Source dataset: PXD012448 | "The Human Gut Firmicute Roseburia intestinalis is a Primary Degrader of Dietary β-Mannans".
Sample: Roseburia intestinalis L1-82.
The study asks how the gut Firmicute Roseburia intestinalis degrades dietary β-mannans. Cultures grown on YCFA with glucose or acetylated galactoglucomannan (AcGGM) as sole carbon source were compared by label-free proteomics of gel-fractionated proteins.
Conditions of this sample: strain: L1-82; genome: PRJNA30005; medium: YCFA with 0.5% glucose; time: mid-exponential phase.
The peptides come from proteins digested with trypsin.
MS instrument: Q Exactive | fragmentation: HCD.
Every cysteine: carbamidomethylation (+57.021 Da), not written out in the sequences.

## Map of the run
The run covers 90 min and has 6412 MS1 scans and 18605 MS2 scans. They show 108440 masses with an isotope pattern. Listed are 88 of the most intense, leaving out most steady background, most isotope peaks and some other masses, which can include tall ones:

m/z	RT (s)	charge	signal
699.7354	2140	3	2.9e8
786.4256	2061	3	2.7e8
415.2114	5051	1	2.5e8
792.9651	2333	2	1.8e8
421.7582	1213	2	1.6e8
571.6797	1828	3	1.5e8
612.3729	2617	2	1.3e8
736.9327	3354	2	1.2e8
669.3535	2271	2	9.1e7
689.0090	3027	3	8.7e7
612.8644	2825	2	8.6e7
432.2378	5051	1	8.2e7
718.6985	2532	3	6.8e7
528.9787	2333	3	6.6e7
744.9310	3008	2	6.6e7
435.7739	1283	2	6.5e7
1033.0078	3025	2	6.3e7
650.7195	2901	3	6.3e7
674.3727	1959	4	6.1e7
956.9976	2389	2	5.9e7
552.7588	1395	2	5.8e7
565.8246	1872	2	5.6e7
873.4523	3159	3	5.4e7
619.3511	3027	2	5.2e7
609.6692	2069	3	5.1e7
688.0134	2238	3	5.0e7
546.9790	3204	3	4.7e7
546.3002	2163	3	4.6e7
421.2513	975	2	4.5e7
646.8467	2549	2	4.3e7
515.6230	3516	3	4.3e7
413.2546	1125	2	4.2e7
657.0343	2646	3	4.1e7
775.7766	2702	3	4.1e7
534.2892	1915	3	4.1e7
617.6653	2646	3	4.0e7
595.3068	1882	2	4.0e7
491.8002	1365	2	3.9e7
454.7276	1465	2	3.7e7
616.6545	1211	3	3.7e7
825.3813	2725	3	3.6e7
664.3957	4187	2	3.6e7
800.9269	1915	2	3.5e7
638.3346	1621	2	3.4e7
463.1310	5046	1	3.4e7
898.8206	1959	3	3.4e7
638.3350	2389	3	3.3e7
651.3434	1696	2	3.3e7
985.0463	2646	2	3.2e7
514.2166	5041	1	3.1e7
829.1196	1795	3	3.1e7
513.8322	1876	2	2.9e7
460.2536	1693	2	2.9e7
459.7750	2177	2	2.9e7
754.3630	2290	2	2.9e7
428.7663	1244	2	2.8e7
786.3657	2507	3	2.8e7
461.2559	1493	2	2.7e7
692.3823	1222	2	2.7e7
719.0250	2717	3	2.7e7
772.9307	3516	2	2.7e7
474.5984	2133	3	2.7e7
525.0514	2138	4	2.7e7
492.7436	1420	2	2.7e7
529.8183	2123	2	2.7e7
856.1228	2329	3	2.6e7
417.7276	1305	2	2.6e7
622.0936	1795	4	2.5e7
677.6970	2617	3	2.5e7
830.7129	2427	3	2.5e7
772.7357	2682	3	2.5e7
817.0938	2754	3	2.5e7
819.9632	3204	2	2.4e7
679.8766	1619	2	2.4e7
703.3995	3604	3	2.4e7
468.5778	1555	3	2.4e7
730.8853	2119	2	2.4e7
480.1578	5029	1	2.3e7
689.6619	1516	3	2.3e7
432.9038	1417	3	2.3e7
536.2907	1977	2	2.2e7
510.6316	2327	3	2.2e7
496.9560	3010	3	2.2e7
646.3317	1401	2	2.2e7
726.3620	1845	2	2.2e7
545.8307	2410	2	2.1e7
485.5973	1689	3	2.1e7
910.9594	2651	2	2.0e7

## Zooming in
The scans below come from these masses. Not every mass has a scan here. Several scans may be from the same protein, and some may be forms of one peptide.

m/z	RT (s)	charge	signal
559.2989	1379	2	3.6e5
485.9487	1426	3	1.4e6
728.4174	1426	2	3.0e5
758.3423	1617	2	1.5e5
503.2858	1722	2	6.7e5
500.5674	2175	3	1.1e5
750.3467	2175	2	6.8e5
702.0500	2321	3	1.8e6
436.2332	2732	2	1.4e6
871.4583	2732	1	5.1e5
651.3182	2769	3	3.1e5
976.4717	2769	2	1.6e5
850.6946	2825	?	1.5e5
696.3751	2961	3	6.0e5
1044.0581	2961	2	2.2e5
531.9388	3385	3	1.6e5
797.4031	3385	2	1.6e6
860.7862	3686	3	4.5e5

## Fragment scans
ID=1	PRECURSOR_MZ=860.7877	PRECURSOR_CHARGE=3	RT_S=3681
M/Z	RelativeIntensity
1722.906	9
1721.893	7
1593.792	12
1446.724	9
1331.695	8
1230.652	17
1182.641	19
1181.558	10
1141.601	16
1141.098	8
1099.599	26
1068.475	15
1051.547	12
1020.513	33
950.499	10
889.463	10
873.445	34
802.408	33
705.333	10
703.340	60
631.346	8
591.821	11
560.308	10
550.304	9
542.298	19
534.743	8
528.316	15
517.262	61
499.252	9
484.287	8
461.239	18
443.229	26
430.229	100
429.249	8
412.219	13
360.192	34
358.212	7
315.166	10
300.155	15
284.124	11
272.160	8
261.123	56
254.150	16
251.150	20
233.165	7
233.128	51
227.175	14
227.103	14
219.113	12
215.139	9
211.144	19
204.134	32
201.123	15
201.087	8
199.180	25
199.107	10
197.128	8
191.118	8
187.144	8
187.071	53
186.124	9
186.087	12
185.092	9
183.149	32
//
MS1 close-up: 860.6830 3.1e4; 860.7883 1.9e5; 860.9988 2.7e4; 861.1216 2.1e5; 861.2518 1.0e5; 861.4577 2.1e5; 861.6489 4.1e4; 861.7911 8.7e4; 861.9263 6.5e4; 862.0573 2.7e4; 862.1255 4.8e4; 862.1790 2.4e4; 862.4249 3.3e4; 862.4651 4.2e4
Putative peptide: EGIPYVTVKFDTPLFAVWSPEGK (prob. 0.99)
Peak labels: 183.149 is int(IP-CO); 185.092 is int(SP); 186.124 is y2-H2O; 187.071 is b2; 191.118 is int(FA-CO); 199.107 is int(TP); 201.123 is int(VT); 204.134 is y2; 211.144 is int(IP); 219.113 is int(FA); 227.103 is int(PE); 233.128 is int(PY-CO); 261.123 is int(PY); 272.160 is a3; 284.124 is int(PEG); 300.155 is b3; 315.166 is y3-H2O; 358.212 is int(PLF); 360.192 is int(PYV); 412.219 is y4-H2O; 429.249 is int(PLFA); 430.229 is y4; 461.239 is int(PYVT); 499.252 is y5-H2O; 517.262 is y5; 528.316 is int(PLFAV); 560.308 is int(PYVTV); 703.340 is y6; 802.408 is y7; 873.445 is y8; 1020.513 is y9; 1141.098 is y20^2; 1141.601 is y20^2 M+1; 1230.652 is y11; 1331.695 is y12; 1446.724 is y13; 1593.792 is y14; 1721.893 is y15; 1722.906 is y15 M+1

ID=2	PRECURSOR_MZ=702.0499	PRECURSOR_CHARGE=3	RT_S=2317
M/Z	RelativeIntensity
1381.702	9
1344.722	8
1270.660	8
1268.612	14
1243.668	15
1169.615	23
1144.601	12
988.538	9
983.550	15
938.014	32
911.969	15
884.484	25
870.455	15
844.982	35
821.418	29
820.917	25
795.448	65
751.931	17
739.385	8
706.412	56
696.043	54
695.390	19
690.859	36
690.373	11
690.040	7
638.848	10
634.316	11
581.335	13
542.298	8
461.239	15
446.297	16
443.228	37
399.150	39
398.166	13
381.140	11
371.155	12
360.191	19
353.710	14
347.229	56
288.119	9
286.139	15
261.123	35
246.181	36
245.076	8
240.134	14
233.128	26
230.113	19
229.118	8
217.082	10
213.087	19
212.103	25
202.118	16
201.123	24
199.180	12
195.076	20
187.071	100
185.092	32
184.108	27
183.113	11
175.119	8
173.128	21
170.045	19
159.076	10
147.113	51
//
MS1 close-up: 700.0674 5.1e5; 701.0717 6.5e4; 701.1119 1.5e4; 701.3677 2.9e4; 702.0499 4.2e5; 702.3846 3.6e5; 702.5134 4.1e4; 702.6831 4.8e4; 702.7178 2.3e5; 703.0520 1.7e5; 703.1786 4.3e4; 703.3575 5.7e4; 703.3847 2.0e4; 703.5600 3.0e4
Putative peptide: QTGEVSLLDREGIPYVTVK (prob. 0.99)
Peak labels: 147.113 is y1; 159.076 is int(TG); 173.128 is int(SL-CO); 183.113 is int(SL-H2O); 187.071 is int(GE); 201.123 is int(SL); 202.118 is a2; 212.103 is b2-H2O; 213.087 is b2-NH3; 229.118 is int(EV); 230.113 is b2; 233.128 is int(PY-CO); 246.181 is y2; 261.123 is int(PY); 286.139 is int(GEV); 288.119 is int(TGE); 347.229 is y3; 353.710 is y6^2; 360.191 is int(PYV); 398.166 is b4-H2O; 399.150 is b4-NH3; 446.297 is y4; 461.239 is int(PYVT); 581.335 is y10^2; 634.316 is b12-H2O^2; 638.848 is y11^2; 690.859 is b13-H2O^2; 695.390 is y12^2; 696.043 is parent-H2O^3; 706.412 is y6; 739.385 is b14-H2O^2; 751.931 is y13^2; 795.448 is y14^2; 820.917 is b15-H2O^2; 821.418 is b15-H2O^2 M+1; 844.982 is y15^2; 870.455 is b16-H2O^2; 938.014 is y17^2; 988.538 is y18^2; 1268.612 is b12-NH3; 1381.702 is b13-NH3

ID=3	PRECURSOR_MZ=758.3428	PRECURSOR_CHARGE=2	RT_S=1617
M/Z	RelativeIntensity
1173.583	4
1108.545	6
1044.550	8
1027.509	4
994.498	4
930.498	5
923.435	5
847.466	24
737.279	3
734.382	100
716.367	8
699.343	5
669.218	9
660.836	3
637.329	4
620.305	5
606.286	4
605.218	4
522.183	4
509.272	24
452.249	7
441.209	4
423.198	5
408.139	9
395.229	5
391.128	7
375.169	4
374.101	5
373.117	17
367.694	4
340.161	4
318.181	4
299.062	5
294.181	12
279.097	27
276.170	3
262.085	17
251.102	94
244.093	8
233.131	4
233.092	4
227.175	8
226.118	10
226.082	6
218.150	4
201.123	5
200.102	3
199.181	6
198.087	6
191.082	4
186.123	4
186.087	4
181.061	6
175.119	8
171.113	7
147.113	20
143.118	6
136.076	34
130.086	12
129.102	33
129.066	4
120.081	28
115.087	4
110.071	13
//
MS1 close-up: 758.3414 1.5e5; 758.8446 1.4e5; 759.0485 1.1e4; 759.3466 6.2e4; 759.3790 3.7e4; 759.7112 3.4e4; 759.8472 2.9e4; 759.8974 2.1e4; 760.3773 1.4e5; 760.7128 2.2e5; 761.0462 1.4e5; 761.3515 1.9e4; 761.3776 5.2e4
Putative peptide: DYENM[+15.9949]LPQGGTFK (prob. 0.99)
Peak labels: 120.081 is Imm-F; 129.102 is y1-H2O; 130.086 is y1-NH3; 136.076 is Imm-Y; 147.113 is y1; 186.087 is int(QG); 226.082 is int(EN-H2O); 226.118 is int(PQ); 244.093 is int(EN); 251.102 is a2; 262.085 is int(NM[+15.9949]); 276.170 is y2-H2O; 279.097 is b2; 294.181 is y2; 340.161 is int(PQGG); 367.694 is y7^2; 373.117 is int(ENM[+15.9949]-H2O); 375.169 is int(NM[+15.9949]L); 391.128 is int(ENM[+15.9949]); 395.229 is y3; 408.139 is b3; 441.209 is int(PQGGT); 452.249 is y4; 509.272 is y5; 522.183 is b4; 605.218 is b5-CH4SO; 620.305 is y6-NH3; 637.329 is y6; 669.218 is b5; 716.367 is y7-H2O; 734.382 is y7; 847.466 is y8; 930.498 is y9-CH4SO; 994.498 is y9; 1044.550 is y10-CH4SO; 1108.545 is y10; 1173.583 is y11-CH4SO

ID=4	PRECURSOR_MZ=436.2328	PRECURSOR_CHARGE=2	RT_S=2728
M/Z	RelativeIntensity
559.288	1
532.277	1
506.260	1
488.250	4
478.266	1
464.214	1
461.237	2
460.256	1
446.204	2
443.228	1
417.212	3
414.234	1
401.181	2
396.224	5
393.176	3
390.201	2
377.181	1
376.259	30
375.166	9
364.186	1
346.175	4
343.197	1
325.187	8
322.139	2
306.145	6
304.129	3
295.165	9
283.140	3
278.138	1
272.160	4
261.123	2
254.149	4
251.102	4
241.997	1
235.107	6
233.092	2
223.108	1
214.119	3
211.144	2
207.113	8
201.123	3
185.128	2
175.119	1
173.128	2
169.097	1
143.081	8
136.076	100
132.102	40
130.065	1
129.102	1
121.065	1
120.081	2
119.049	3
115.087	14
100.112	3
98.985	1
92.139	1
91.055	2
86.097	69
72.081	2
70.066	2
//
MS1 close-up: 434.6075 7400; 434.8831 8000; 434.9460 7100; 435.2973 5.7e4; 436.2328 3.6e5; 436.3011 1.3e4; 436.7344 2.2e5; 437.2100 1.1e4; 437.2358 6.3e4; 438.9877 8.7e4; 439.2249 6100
Putative peptide: AAYSIAYL (prob. 0.99)
Peak labels: 86.097 is Imm-L/I; 115.087 is a2; 132.102 is y1; 136.076 is Imm-Y; 143.081 is b2; 173.128 is int(SI-CO); 185.128 is int(IA); 201.123 is int(SI); 207.113 is int(AY-CO); 223.108 is int(YS-CO); 233.092 is int(YS-H2O); 235.107 is int(AY); 251.102 is int(YS); 254.149 is int(SIA-H2O); 272.160 is int(SIA); 295.165 is y2; 304.129 is int(AYS-H2O); 306.145 is b3; 322.139 is int(AYS); 346.175 is int(YSI-H2O); 364.186 is int(YSI); 375.166 is b4-H2O; 393.176 is b4; 478.266 is a5; 488.250 is b5-H2O; 506.260 is b5; 559.288 is b6-H2O

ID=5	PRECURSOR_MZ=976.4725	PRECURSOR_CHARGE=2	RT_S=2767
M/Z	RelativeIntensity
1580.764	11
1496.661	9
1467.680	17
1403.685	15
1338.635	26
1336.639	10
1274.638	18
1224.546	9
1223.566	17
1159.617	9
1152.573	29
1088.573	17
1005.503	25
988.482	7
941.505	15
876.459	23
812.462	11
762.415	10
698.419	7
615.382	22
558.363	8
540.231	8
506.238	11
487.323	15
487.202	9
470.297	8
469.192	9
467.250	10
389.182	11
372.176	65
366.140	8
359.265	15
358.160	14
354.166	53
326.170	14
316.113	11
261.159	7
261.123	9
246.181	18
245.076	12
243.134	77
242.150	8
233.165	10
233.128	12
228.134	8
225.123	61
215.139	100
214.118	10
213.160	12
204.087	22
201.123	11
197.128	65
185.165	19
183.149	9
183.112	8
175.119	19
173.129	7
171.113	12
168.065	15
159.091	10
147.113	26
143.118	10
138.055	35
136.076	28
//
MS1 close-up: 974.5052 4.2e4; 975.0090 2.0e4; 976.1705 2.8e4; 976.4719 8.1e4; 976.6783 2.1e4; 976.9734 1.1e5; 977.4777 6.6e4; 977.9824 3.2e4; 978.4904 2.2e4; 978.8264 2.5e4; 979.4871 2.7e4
Putative peptide: EIELEDAFENM[+15.9949]GAQLVK (prob. 0.99)
Peak labels: 147.113 is y1; 185.165 is int(LV-CO); 213.160 is int(LV); 215.139 is a2; 225.123 is b2-H2O; 242.150 is int(QL); 243.134 is b2; 245.076 is int(ED); 246.181 is y2; 316.113 is int(EDA); 354.166 is b3-H2O; 358.160 is int(LED); 359.265 is y3; 372.176 is b3; 467.250 is b4-H2O; 470.297 is y4-NH3; 487.202 is int(ELED); 487.323 is y4; 558.363 is y5; 615.382 is y6; 698.419 is y7-CH4SO; 762.415 is y7; 812.462 is y8-CH4SO; 876.459 is y8; 941.505 is y9-CH4SO; 988.482 is y9-NH3; 1005.503 is y9; 1088.573 is y10-CH4SO; 1152.573 is y10; 1159.617 is y11-CH4SO; 1274.638 is y12-CH4SO; 1338.635 is y12; 1403.685 is y13-CH4SO; 1467.680 is y13; 1580.764 is y14

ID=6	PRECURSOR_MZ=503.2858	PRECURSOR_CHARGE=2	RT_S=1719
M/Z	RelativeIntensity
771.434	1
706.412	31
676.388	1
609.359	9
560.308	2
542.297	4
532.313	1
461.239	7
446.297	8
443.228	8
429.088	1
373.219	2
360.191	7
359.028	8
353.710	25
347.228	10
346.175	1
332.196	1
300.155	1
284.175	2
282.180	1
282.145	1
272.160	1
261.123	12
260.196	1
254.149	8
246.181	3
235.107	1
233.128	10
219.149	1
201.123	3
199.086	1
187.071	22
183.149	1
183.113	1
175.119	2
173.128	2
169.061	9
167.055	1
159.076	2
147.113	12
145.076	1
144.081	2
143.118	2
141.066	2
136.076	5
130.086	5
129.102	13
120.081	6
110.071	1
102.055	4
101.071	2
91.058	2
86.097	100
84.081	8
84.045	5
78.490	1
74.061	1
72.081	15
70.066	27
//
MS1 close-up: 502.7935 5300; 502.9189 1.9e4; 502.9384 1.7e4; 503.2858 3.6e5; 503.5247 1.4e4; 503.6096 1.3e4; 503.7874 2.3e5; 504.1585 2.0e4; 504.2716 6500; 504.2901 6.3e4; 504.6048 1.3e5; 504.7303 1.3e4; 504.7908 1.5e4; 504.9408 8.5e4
Against scan 2, this peptide measures about 1098.57 Da lighter. Shared peaks include that scan's y1, y2, y3, y4, y6 and y6^2.
Putative peptide: EGIPYVTVK (prob. 0.99)
Peak labels: 70.066 is Imm-P; 72.081 is Imm-V; 74.061 is Imm-T; 84.045 is Imm-E-H2O; 84.081 is Imm-K-NH3; 86.097 is Imm-L/I; 102.055 is a1; 129.102 is y1-H2O; 130.086 is y1-NH3; 136.076 is Imm-Y; 147.113 is y1; 159.076 is a2; 169.061 is b2-H2O; 173.128 is int(VT-CO); 183.113 is int(VT-H2O); 187.071 is b2; 201.123 is int(VT); 233.128 is int(PY-CO); 246.181 is y2; 261.123 is int(PY); 272.160 is a3; 282.145 is b3-H2O; 300.155 is b3; 347.228 is y3; 353.710 is y6^2; 360.191 is int(PYV); 446.297 is y4; 461.239 is int(PYVT); 560.308 is int(PYVTV); 609.359 is y5; 706.412 is y6

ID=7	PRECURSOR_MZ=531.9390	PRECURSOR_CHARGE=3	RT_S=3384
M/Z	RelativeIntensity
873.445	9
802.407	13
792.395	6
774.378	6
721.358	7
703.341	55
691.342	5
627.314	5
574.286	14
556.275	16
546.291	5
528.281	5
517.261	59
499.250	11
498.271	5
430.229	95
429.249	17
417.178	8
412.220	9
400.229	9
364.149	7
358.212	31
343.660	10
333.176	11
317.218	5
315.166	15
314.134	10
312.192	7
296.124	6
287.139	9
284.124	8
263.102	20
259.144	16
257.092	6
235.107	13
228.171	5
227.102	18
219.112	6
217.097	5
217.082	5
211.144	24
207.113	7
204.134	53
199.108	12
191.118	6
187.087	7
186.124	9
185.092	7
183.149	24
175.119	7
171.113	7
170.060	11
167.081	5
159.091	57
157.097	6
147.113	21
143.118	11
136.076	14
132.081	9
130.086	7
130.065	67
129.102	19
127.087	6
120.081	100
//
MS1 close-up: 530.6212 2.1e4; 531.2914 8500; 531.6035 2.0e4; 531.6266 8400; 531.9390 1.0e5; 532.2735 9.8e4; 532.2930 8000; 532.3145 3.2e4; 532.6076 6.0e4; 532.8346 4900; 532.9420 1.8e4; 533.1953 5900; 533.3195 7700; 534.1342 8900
Compared with scan 1, the neutral mass is about 986.55 Da lighter. Shared peaks include scan 1's y2, y4, y5, y6, y7 and y8.
Putative peptide: FDTPLFAVWSPEGK (prob. 0.99)
Peak labels: 120.081 is Imm-F; 129.102 is y1-H2O; 130.086 is y1-NH3; 143.118 is int(AV-CO); 147.113 is y1; 157.097 is int(SP-CO); 159.091 is Imm-W; 167.081 is int(SP-H2O); 171.113 is int(AV); 183.149 is int(PL-CO); 185.092 is int(SP); 186.124 is y2-H2O; 191.118 is int(FA-CO); 199.108 is int(TP); 204.134 is y2; 211.144 is int(PL); 217.082 is int(DT); 219.112 is int(FA); 227.102 is int(PE); 235.107 is a2; 263.102 is b2; 284.124 is int(PEG); 296.124 is int(DTP-H2O); 312.192 is int(TPL); 314.134 is int(DTP); 315.166 is y3-H2O; 333.176 is y3; 343.660 is y6-NH3^2; 358.212 is int(PLF); 364.149 is b3; 412.220 is y4-H2O; 429.249 is int(PLFA); 430.229 is y4; 499.250 is y5-H2O; 517.261 is y5; 546.291 is a5; 556.275 is b5-H2O; 574.286 is b5; 703.341 is y6; 721.358 is b6; 774.378 is b7-H2O; 792.395 is b7; 802.407 is y7; 873.445 is y8

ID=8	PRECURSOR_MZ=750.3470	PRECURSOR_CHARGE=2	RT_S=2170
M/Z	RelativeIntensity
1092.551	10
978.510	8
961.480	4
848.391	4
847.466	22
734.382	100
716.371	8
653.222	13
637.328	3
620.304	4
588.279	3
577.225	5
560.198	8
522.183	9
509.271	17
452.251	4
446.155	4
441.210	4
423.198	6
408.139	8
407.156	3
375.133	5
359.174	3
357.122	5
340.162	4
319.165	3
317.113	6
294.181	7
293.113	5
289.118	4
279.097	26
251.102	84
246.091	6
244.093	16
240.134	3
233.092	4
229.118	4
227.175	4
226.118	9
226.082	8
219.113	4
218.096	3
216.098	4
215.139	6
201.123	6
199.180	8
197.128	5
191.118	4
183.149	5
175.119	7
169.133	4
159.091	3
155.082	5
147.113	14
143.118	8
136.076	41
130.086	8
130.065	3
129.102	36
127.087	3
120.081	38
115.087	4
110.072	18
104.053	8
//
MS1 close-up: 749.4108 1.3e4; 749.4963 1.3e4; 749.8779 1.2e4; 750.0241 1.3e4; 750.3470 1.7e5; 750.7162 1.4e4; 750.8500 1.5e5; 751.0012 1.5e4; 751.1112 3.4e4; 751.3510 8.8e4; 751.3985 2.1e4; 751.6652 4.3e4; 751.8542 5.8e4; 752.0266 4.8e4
Relative to scan 3, the neutral mass is about 15.99 Da lighter. Shared peaks include scan 3's b4, y1, y2, y4, y5, y6, y7 and y8. Moved by the same mass: scan 3's b5 to 653.222, y9 to 978.510, y10 to 1092.551.
Putative peptide: DYENMLPQGGTFK (prob. 0.99)
Peak labels: 104.053 is Imm-M; 120.081 is Imm-F; 129.102 is y1-H2O; 130.086 is y1-NH3; 136.076 is Imm-Y; 147.113 is y1; 216.098 is int(GGT); 218.096 is int(NM-CO); 226.082 is int(EN-H2O); 226.118 is int(PQ); 244.093 is int(EN); 246.091 is int(NM); 251.102 is a2; 279.097 is b2; 293.113 is int(YE); 294.181 is y2; 319.165 is y6^2; 340.162 is int(PQGG); 357.122 is int(ENM-H2O); 359.174 is int(NML); 375.133 is int(ENM); 407.156 is int(YEN); 408.139 is b3; 441.210 is int(PQGGT); 452.251 is y4; 509.271 is y5; 522.183 is b4; 588.279 is int(PQGGTF); 620.304 is y6-NH3; 637.328 is y6; 653.222 is b5; 716.371 is y7-H2O; 734.382 is y7; 847.466 is y8; 961.480 is y9-NH3; 978.510 is y9; 1092.551 is y10

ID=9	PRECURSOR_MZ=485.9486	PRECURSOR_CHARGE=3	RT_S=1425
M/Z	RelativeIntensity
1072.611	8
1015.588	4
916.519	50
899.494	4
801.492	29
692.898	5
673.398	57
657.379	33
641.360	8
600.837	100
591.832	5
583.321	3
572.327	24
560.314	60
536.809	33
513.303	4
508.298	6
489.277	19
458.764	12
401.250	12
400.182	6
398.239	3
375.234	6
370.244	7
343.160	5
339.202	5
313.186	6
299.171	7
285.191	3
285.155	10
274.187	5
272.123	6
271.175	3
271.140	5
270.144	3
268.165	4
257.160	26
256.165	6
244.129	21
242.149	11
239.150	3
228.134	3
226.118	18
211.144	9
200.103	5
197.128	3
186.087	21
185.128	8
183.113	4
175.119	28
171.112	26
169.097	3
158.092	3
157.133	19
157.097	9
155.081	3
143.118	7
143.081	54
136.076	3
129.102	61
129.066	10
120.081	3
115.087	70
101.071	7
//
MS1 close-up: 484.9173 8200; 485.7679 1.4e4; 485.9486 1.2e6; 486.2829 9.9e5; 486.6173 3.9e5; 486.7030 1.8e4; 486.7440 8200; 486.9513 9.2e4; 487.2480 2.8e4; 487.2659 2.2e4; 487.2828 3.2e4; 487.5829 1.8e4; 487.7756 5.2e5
Putative peptide: AALGAGVDKLANTVR (prob. 0.99)
Peak labels: 101.071 is int(GA-CO); 115.087 is a2; 129.066 is int(GA); 129.102 is int(GV-CO); 143.081 is b2; 143.118 is int(LG-CO); 157.097 is int(GV); 157.133 is int(AL-CO); 158.092 is y1-NH3; 171.112 is int(LG); 175.119 is y1; 185.128 is int(AL); 186.087 is int(AN); 228.134 is int(AGV); 242.149 is int(ALG); 244.129 is int(DK); 256.165 is b3; 257.160 is y2-NH3; 272.123 is int(GVD); 274.187 is y2; 285.155 is int(GAGV); 285.191 is a4; 299.171 is int(LAN); 313.186 is b4; 343.160 is int(AGVD); 375.234 is y3; 401.250 is y7^2; 458.764 is y8^2; 489.277 is y4; 508.298 is y9^2; 536.809 is y10^2; 560.314 is y5; 572.327 is y11^2; 591.832 is b13^2; 600.837 is y12^2; 641.360 is b14^2; 657.379 is y13^2; 673.398 is y6; 692.898 is y14^2; 801.492 is y7; 899.494 is y8-NH3; 916.519 is y8; 1015.588 is y9; 1072.611 is y10

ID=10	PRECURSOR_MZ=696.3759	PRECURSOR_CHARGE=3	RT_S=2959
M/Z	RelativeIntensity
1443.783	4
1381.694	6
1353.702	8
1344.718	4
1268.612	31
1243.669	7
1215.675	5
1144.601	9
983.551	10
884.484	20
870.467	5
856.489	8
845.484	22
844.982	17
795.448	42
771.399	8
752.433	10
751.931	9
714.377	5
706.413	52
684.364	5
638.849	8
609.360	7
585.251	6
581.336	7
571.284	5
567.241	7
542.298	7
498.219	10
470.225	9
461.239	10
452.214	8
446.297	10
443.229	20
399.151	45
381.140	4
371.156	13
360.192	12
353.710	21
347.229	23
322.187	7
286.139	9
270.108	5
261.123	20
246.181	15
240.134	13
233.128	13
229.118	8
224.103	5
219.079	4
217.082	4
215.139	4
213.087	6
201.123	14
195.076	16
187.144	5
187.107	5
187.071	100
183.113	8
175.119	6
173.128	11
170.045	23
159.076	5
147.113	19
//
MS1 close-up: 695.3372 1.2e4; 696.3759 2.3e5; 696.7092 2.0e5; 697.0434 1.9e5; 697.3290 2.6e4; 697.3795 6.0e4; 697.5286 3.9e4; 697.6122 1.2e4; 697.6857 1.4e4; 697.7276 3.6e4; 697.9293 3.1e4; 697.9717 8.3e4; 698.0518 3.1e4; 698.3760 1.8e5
Compared with scan 2, the neutral mass is about 17.02 Da lighter. Shared peaks include that scan's y4, y6, y6^2, y10^2, y11^2, y13^2, y14^2 and y15^2. Moved by the same mass: scan 2's b2 to 213.087.
Putative peptide: [-17.0265]-QTGEVSLLDREGIPYVTVK (prob. 0.99)
Peak labels: 147.113 is y1; 159.076 is int(TG); 173.128 is int(SL-CO); 183.113 is int(SL-H2O); 187.071 is int(GE); 187.107 is int(VS); 195.076 is b2-H2O; 201.123 is int(SL); 213.087 is b2; 215.139 is y4-NH3^2; 229.118 is int(EV); 233.128 is int(PY-CO); 246.181 is y2; 261.123 is int(PY); 270.108 is b3; 286.139 is int(GEV); 347.229 is y3; 353.710 is y6^2; 360.192 is int(PYV); 371.156 is a4; 381.140 is b4-H2O; 399.151 is b4; 446.297 is y4; 461.239 is int(PYVT); 470.225 is a5; 498.219 is b5; 567.241 is b6-H2O; 581.336 is y10^2; 585.251 is b6; 609.360 is y5; 638.849 is y11^2; 706.413 is y6; 751.931 is y13^2; 752.433 is y13^2 M+1; 795.448 is y14^2; 844.982 is y15^2; 845.484 is y15^2 M+1; 1268.612 is b12; 1353.702 is a13; 1381.694 is b13

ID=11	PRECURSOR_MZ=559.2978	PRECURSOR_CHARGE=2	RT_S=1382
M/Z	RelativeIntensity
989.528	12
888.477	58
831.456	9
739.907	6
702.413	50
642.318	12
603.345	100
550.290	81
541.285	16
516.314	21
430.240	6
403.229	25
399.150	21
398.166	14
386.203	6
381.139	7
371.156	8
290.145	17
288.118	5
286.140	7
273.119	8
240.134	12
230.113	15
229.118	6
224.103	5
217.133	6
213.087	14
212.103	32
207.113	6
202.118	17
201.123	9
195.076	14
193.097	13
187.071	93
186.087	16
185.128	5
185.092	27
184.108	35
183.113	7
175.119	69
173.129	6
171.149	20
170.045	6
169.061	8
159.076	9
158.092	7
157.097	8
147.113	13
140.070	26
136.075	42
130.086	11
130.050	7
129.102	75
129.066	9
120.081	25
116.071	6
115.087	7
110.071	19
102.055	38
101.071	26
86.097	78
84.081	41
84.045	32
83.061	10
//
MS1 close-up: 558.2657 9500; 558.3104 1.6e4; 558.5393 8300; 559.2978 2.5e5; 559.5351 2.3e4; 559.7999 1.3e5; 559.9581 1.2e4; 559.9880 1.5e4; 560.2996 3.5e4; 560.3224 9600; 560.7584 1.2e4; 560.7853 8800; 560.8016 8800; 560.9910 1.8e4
Putative peptide: QTGEVSLLDR (prob. 0.99)
Peak labels: 84.045 is Imm-E-H2O; 86.097 is Imm-L/I; 101.071 is a1; 102.055 is Imm-E; 158.092 is y1-NH3; 159.076 is int(TG); 169.061 is int(GE-H2O); 173.129 is int(SL-CO); 175.119 is y1; 183.113 is int(SL-H2O); 187.071 is int(GE); 201.123 is int(SL); 202.118 is a2; 212.103 is b2-H2O; 213.087 is b2-NH3; 229.118 is int(EV); 230.113 is b2; 273.119 is y2-NH3; 286.140 is int(GEV); 288.118 is int(TGE); 290.145 is y2; 386.203 is y3-NH3; 398.166 is b4-H2O; 399.150 is b4-NH3; 403.229 is y3; 516.314 is y4; 550.290 is parent-H2O^2; 603.345 is y5; 702.413 is y6; 831.456 is y7; 888.477 is y8; 989.528 is y9

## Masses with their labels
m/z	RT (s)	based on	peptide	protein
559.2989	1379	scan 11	QTGEVSLLDR	Aldose 1-epimerase (C7G8X7)
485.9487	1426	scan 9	AALGAGVDKLANTVR	groL
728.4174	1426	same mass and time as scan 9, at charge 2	AALGAGVDKLANTVR	groL
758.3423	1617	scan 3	DYENM[+15.9949]LPQGGTFK	Aldose 1-epimerase (C7G8X7)
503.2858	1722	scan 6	EGIPYVTVK	Aldose 1-epimerase (C7G8X7)
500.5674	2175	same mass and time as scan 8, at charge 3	DYENMLPQGGTFK	Aldose 1-epimerase (C7G8X7)
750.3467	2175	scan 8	DYENMLPQGGTFK	Aldose 1-epimerase (C7G8X7)
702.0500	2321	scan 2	QTGEVSLLDREGIPYVTVK	Aldose 1-epimerase (C7G8X7)
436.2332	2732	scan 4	AAYSIAYL	Aldose 1-epimerase (C7G8X7)
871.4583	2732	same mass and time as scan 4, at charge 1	AAYSIAYL	Aldose 1-epimerase (C7G8X7)
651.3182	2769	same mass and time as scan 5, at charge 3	EIELEDAFENM[+15.9949]GAQLVK	groL
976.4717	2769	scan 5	EIELEDAFENM[+15.9949]GAQLVK	groL
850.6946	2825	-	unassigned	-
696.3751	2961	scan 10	[-17.0265]-QTGEVSLLDREGIPYVTVK	Aldose 1-epimerase (C7G8X7)
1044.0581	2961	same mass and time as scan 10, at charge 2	[-17.0265]-QTGEVSLLDREGIPYVTVK	Aldose 1-epimerase (C7G8X7)
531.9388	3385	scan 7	FDTPLFAVWSPEGK	Aldose 1-epimerase (C7G8X7)
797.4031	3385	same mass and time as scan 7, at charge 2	FDTPLFAVWSPEGK	Aldose 1-epimerase (C7G8X7)
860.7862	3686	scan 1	EGIPYVTVKFDTPLFAVWSPEGK	Aldose 1-epimerase (C7G8X7)

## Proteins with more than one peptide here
- Scans 1, 2, 3, 4, 6, 7, 8, 10 and 11: 7 peptides of Aldose 1-epimerase (ROSINTL182_06353, C7G8X7). These scans cover residues 223-255 and 282-302 of its 302 residues.
- Scans 5 and 9: 2 peptides of Chaperonin GroEL (groL, A0AAQ2Z755). These scans cover residues 13-27 and 58-74 of its 540 residues.